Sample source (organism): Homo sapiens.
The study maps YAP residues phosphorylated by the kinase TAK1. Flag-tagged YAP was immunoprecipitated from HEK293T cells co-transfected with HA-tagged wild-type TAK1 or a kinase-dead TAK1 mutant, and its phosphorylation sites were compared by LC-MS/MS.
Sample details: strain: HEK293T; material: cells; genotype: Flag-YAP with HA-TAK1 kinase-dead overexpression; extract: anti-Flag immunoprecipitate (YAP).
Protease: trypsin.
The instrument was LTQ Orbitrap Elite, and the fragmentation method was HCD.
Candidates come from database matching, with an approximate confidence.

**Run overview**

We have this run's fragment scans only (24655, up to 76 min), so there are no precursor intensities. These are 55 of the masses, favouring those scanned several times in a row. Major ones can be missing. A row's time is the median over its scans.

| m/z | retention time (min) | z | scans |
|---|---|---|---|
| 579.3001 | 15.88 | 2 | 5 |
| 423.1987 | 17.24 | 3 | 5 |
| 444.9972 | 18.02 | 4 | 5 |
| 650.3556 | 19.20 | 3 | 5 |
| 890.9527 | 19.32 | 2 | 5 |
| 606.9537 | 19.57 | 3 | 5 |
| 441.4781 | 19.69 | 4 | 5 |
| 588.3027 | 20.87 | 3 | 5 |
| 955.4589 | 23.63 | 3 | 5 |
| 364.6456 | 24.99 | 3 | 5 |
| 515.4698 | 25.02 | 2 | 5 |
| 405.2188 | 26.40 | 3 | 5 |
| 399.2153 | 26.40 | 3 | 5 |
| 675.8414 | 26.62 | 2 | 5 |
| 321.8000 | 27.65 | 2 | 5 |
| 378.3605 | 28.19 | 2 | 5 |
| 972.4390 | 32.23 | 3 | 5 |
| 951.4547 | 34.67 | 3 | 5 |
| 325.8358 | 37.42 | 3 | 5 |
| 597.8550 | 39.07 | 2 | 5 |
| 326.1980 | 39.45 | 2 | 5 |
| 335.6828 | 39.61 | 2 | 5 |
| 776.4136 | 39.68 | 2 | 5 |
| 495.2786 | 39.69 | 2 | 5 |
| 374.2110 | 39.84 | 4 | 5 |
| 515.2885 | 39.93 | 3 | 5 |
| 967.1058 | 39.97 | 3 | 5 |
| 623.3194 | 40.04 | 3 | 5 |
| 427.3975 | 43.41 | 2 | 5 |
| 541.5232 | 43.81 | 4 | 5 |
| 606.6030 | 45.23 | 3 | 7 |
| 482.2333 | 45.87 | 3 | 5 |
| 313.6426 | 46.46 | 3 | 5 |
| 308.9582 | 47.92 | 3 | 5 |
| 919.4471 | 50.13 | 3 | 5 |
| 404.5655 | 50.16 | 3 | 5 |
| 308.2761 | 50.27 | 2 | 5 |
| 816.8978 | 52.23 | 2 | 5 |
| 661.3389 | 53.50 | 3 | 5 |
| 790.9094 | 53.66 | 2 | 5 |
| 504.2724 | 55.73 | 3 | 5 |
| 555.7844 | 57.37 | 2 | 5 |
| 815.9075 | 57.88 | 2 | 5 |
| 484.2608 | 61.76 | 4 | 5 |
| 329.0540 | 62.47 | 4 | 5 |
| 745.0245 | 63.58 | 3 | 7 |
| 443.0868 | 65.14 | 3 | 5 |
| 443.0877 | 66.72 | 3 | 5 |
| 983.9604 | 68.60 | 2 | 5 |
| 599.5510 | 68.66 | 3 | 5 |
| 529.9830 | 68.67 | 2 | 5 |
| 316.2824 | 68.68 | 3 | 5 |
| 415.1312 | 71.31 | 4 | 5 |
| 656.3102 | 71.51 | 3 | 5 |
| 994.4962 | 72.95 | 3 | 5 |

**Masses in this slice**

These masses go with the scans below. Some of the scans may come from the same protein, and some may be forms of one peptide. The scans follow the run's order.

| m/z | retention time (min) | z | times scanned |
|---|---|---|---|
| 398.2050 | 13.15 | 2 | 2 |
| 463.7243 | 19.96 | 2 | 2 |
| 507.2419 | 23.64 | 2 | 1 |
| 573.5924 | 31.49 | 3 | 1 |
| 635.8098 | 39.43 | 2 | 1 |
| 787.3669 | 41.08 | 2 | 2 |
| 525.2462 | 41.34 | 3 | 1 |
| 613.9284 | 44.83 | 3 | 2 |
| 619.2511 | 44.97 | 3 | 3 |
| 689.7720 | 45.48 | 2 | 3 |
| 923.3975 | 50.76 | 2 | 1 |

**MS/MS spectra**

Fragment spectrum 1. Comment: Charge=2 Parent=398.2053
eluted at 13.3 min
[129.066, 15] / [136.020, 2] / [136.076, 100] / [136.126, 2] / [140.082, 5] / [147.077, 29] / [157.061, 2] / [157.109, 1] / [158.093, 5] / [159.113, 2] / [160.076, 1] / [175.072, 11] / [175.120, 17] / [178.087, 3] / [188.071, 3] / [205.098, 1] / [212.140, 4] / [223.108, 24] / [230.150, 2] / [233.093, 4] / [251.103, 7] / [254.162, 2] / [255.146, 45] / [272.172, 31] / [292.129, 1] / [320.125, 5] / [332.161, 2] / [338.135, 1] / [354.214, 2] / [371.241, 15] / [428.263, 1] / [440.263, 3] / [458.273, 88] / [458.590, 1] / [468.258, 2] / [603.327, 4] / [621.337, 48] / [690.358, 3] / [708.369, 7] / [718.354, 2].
Best hit: SSYSVPR - 0.99
Fragment matches: immonium Y at 136.076, a_2 at 147.077, b_2-H2O at 157.061, y_1-H2O at 157.109, y_1-NH3 at 158.093, b_2 at 175.072, y_1 at 175.120, int(SY-CO) at 223.108, int(SY-H2O) at 233.093, int(SY) at 251.103, y_2-H2O at 254.162, y_2-NH3 at 255.146, y_2 at 272.172, b_3-H2O at 320.125, b_3 at 338.135, y_3-NH3 at 354.214, y_3 at 371.241, y_4-H2O at 440.263, y_4 at 458.273, y_5-H2O at 603.327, y_5 at 621.337, y_6-H2O at 690.358, y_6 at 708.369

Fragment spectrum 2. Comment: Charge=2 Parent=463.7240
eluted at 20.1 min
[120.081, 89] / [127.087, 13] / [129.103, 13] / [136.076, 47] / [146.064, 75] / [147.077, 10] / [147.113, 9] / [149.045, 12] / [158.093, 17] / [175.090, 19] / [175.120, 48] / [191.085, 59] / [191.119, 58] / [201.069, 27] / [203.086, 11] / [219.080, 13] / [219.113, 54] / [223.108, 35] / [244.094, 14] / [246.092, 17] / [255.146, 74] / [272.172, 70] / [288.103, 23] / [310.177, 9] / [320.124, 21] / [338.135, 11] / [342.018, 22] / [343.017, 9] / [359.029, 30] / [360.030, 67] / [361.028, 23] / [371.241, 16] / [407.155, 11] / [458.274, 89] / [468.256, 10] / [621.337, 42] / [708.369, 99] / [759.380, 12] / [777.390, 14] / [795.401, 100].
Against scan 1, this peptide measures about 131.04 Da heavier. Shared peaks include scan 1's y_1, y_2, y_3, y_4, y_5 and y_6.
Best hit: MSSYSVPR - 0.99
Fragment matches: immonium Y at 136.076, y_1-NH3 at 158.093, y_1 at 175.120, a_2 at 191.085, b_2-H2O at 201.069, b_2 at 219.080, y_2-NH3 at 255.146, y_2 at 272.172, b_3-H2O at 288.103, int(SSY-H2O) at 320.124, int(SSY) at 338.135, y_3 at 371.241, y_4 at 458.274, y_5 at 621.337, y_6 at 708.369, y_7-H2O at 777.390, y_7 at 795.401

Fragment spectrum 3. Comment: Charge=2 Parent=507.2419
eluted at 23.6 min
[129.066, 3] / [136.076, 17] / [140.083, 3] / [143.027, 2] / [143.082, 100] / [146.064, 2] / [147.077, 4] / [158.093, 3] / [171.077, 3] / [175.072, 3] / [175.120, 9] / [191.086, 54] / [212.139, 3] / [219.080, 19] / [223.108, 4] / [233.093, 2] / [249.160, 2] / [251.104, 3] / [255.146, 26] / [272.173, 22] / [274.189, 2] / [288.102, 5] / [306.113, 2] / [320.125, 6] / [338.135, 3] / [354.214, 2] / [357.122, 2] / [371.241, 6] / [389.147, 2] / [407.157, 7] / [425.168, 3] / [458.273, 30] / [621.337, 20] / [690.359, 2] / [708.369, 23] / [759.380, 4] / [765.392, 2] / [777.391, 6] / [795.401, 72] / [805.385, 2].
Relative to scan 2, this peptide measures about 87.04 Da heavier. Shared peaks include that scan's y_1, y_2, y_3, y_4, y_5, y_6 and y_7. Moved by the same mass: that scan's b_2 to 306.113 (b_3 here).
Best hit: SMSSYSVPR - 0.99
Fragment matches: immonium Y at 136.076, int(SS-CO) at 147.077, y_1-NH3 at 158.093, int(SS) at 175.072, y_1 at 175.120, a_2 at 191.086, b_2 at 219.080, int(SY-CO) at 223.108, int(SY-H2O) at 233.093, int(SY) at 251.104, y_2-NH3 at 255.146, y_2 at 272.173, b_3-H2O at 288.102, b_3 at 306.113, int(SSY-H2O) at 320.125, int(SSY) at 338.135, y_3-NH3 at 354.214, y_3 at 371.241, int(SSYS) at 425.168, y_4 at 458.273, y_5 at 621.337, y_6-H2O at 690.359, y_6 at 708.369, y_7-H2O at 777.391, y_7 at 795.401

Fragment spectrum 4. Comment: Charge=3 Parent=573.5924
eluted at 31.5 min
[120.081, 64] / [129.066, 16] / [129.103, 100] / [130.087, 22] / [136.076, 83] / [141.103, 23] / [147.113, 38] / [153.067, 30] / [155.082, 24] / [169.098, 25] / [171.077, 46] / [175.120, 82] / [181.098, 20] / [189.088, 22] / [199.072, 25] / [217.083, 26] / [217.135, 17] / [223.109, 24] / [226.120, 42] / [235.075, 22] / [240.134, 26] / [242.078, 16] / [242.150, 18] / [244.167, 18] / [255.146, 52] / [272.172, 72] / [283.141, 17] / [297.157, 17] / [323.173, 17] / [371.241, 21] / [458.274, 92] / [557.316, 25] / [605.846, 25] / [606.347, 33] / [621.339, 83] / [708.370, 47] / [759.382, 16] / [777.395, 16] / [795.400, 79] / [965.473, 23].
Compared with scan 3, this peptide measures about 705.29 Da heavier. Recurring here: that scan's y_1, y_2, y_3, y_4, y_5, y_6 and y_7.
Best hit: ESTDSGLSM(ox)SSYSVPR - 0.99
Fragment matches: immonium Y at 136.076, y_1 at 175.120, a_2 at 189.088, b_2-H2O at 199.072, b_2 at 217.083, int(SM(ox)) at 235.075, y_2-NH3 at 255.146, y_2 at 272.172, y_3 at 371.241, y_4 at 458.274, y_5 at 621.339, y_6 at 708.370, y_7-H2O at 777.395, y_7 at 795.400, y_9-CH4SO at 965.473

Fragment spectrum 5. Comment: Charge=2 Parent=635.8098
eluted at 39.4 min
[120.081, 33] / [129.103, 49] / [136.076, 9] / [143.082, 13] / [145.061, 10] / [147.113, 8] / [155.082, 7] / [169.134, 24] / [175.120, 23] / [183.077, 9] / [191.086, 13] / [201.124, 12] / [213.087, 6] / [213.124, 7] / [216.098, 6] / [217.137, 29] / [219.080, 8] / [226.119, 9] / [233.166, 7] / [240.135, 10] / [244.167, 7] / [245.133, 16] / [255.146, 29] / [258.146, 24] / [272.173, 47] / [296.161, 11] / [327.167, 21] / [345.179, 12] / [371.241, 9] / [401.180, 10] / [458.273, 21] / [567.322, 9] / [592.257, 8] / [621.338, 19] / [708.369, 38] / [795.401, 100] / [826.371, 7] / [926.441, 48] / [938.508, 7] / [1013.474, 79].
Relative to scan 3, this peptide measures about 257.14 Da heavier. Recurring here: scan 3's y_1, y_2, y_3, y_4, y_5, y_6 and y_7.
Best hit: SGLSMSSYSVPR - 0.99
Fragment matches: immonium Y at 136.076, b_2 at 145.061, y_1 at 175.120, int(SM-CO) at 191.086, int(LS) at 201.124, int(SM) at 219.080, b_3-H2O at 240.135, y_2-NH3 at 255.146, b_3 at 258.146, y_2 at 272.173, b_4-H2O at 327.167, b_4 at 345.179, y_3 at 371.241, y_4 at 458.273, y_5 at 621.338, y_6 at 708.369, y_7 at 795.401, y_8 at 926.441, y_9 at 1013.474

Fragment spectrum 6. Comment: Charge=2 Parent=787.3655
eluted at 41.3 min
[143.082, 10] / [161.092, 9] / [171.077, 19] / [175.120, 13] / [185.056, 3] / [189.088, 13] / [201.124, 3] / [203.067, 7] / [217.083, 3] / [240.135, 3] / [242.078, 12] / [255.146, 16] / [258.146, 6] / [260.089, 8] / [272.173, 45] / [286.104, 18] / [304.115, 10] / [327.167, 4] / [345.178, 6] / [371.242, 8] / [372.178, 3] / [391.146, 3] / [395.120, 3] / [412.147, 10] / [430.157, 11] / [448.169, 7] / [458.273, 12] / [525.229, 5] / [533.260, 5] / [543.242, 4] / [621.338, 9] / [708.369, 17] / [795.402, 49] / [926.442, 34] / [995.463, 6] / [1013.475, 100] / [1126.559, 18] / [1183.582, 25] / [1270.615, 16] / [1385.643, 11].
Compared with scan 5, the neutral mass is about 303.11 Da heavier. Shared peaks include that scan's y_2, y_3, y_4, y_5, y_6, y_7, y_8 and y_9. Shifted by that mass: that scan's b_2 to 448.169 (b_5 here).
Best hit: STDSGLSMSSYSVPR - 0.99
Fragment matches: a_2 at 161.092, b_2-H2O at 171.077, y_1 at 175.120, int(DS-H2O) at 185.056, b_2 at 189.088, int(LS) at 201.124, int(DS) at 203.067, int(TD) at 217.083, int(SGL-H2O) at 240.135, int(DSG-H2O) at 242.078, y_2-NH3 at 255.146, int(SGL) at 258.146, int(DSG) at 260.089, y_2 at 272.173, b_3-H2O at 286.104, b_3 at 304.115, int(SGLS) at 345.178, y_3 at 371.242, b_4 at 391.146, b_5-H2O at 430.157, b_5 at 448.169, y_4 at 458.273, b_6-H2O at 543.242, y_5 at 621.338, y_6 at 708.369, y_7 at 795.402, y_8 at 926.442, y_9-H2O at 995.463, y_9 at 1013.475, y_10 at 1126.559, y_11 at 1183.582, y_12 at 1270.615, y_13 at 1385.643

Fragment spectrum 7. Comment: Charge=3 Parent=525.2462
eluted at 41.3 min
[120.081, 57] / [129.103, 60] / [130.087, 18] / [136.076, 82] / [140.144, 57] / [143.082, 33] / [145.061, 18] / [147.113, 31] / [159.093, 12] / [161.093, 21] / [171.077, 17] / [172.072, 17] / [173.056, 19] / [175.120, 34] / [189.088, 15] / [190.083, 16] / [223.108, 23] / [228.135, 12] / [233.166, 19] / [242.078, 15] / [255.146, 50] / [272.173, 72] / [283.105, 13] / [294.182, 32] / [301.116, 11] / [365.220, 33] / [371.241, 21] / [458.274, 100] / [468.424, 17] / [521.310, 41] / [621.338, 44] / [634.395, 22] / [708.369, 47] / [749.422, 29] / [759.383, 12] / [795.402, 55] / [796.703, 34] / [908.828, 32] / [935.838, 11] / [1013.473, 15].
Same neutral mass as scan 6, in a different charge state and at about the same time. The peaks in common include scan 6's y_1, y_2, y_3, y_4, y_5, y_6, y_7 and y_9.
Best hit: STDSGLSMSSYSVPR - 0.99
Fragment matches: immonium Y at 136.076, int(SG) at 145.061, a_2 at 161.093, b_2-H2O at 171.077, y_1 at 175.120, b_2 at 189.088, y_2-NH3 at 255.146, y_2 at 272.173, y_3 at 371.241, y_4 at 458.274, y_5 at 621.338, y_6 at 708.369, y_7 at 795.402, y_9 at 1013.473

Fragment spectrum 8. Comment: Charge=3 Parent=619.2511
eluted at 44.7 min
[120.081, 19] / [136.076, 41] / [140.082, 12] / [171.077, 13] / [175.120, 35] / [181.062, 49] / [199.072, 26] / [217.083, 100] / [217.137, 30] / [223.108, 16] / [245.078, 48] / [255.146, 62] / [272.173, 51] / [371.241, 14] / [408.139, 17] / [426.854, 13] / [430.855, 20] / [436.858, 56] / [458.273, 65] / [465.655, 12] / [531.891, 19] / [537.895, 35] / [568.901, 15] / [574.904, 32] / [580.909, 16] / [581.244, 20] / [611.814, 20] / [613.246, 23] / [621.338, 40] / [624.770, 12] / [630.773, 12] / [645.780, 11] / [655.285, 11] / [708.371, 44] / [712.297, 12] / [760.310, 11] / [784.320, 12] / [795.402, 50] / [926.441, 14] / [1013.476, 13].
Against scan 7, the neutral mass is about 282.01 Da heavier. Shared peaks include scan 7's y_1, y_2, y_3, y_4, y_5, y_6, y_7 and y_9.
Best hit: DESTDSGLSMSSYSVPR with a calcium ion in place of two protons (+37.947 Da) (unlocalised) - 0.90
Fragment matches: immonium Y at 136.076, y_1 at 175.120, a_2 at 217.083, b_2 at 245.078, y_2-NH3 at 255.146, y_2 at 272.173, y_3 at 371.241, y_4 at 458.273, y_15+++ at 537.895, y_16+++ at 580.909, y_16+++ M+1 at 581.244, prec-H2O+++ at 613.246, y_5 at 621.338, y_6 at 708.371, y_13++ at 712.297, y_7 at 795.402, y_8 at 926.441, y_9 at 1013.476

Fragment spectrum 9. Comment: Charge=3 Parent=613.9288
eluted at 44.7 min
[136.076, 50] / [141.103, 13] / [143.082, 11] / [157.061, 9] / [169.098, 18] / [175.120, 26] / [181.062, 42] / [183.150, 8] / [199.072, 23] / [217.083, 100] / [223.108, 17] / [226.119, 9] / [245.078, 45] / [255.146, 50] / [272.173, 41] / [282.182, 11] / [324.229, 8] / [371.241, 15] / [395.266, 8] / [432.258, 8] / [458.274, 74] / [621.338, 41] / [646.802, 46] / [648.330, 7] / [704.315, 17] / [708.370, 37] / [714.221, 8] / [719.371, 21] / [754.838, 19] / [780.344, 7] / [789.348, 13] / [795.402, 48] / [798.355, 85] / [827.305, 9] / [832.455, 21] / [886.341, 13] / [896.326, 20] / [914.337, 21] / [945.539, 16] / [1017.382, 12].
Compared with scan 8, this peptide measures about 15.97 Da lighter. Recurring here: scan 8's b_2, y_1, y_2, y_3, y_4, y_5, y_6 and y_7. Shifted by that mass, divided by the ion's charge: scan 8's y_13++ to 704.315.
Best hit: DESTDSGLSMSSYSVPR, carrying a sodium ion in place of a proton (+21.982 Da) at an undetermined site - 0.90
Fragment matches: immonium Y at 136.076, y_1 at 175.120, a_2 at 217.083, b_2 at 245.078, y_2-NH3 at 255.146, y_2 at 272.173, y_3 at 371.241, y_4 at 458.274, y_5 at 621.338, y_13++ at 704.315, y_6 at 708.370, b_7 at 714.221, y_14++ at 754.838, y_15-H2O++ at 789.348, y_7 at 795.402, y_15++ at 798.355, b_8 at 827.305, a_9 at 886.341, b_9-H2O at 896.326, b_9 at 914.337

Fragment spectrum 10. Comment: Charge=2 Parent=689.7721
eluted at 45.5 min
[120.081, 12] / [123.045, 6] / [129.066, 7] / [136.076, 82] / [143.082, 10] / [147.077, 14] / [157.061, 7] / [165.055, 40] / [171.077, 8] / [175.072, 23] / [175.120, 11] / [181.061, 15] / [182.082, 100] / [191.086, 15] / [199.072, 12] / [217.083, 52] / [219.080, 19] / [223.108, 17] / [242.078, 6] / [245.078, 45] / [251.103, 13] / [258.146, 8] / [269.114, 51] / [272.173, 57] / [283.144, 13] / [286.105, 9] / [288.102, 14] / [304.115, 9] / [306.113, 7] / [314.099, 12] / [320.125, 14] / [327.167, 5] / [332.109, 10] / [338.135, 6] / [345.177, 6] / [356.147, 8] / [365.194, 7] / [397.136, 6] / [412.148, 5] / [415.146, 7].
Best hit: DESTDSGLSMSSY - 0.80
Fragment matches: immonium Y at 136.076, int(SS-CO) at 147.077, int(SS-H2O) at 157.061, int(SS) at 175.072, y_1 at 182.082, int(SM-CO) at 191.086, a_2 at 217.083, int(SM) at 219.080, b_2 at 245.078, y_2-H2O at 251.103, int(SGL) at 258.146, y_2 at 269.114, int(SMS-H2O) at 288.102, a_3 at 304.115, int(SMS) at 306.113, b_3-H2O at 314.099, b_3 at 332.109, y_3-H2O at 338.135, int(SGLS) at 345.177, y_3 at 356.147, b_4-H2O at 415.146

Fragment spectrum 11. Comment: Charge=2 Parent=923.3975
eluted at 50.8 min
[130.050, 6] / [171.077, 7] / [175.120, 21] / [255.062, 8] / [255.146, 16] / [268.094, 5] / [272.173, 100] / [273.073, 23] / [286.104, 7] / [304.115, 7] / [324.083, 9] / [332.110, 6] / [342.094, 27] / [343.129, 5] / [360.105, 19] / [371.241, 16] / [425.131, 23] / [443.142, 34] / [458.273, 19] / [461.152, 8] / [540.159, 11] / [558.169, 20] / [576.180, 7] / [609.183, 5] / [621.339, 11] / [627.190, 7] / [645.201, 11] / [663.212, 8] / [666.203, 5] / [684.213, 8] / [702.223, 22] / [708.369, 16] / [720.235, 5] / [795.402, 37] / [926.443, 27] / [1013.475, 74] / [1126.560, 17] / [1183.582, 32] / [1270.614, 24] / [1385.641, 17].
Against scan 9, the neutral mass is about 6.02 Da heavier. The peaks in common include scan 9's y_1, y_2, y_3, y_4, y_5, y_6 and y_7. Moved by the same mass: that scan's b_7 to 720.235.
Best hit: (fo)-DESTDSGLSMSSYSVPR - 0.85
Fragment matches: y_1 at 175.120, b_2-H2O at 255.062, y_2-NH3 at 255.146, y_2 at 272.173, b_2 at 273.073, int(STD-H2O) at 286.104, int(STD) at 304.115, a_3 at 332.110, b_3-H2O at 342.094, b_3 at 360.105, y_3 at 371.241, b_4-H2O at 443.142, y_4 at 458.273, b_4 at 461.152, b_5-H2O at 558.169, b_5 at 576.180, y_5 at 621.339, b_6-H2O at 645.201, b_6 at 663.212, b_7-H2O at 702.223, y_6 at 708.369, b_7 at 720.235, y_7 at 795.402, y_8 at 926.443, y_9 at 1013.475, y_10 at 1126.560, y_11 at 1183.582, y_12 at 1270.614, y_13 at 1385.641

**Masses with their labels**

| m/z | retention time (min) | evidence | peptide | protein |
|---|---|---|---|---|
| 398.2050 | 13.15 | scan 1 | SSYSVPR | YAP1 |
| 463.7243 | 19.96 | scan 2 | MSSYSVPR | YAP1 |
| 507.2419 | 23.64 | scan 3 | SMSSYSVPR | YAP1 |
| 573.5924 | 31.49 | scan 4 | ESTDSGLSM(ox)SSYSVPR | YAP1 |
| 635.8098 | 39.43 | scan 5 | SGLSMSSYSVPR | YAP1 |
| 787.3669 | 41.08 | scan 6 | STDSGLSMSSYSVPR | YAP1 |
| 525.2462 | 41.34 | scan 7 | STDSGLSMSSYSVPR | YAP1 |
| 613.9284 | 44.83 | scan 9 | DESTDSGLSMSSYSVPR with a sodium ion in place of a proton (+21.982 Da) (unlocalised) | YAP1 |
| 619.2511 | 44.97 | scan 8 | DESTDSGLSMSSYSVPR with a calcium ion in place of two protons (+37.947 Da) (unlocalised) | YAP1 |
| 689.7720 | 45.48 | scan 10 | DESTDSGLSMSSY (uncertain) | YAP1, if the peptide is right |
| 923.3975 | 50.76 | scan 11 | (fo)-DESTDSGLSMSSYSVPR | YAP1 |

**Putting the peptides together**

- Scans 1, 2, 3, 4, 5, 6, 7, 8, 9 and 11: 7 peptides of Transcriptional coactivator YAP1 (YAP1, P46937). These scans cover residues 395-411 of its 504 residues. Scan 10 may belong here too.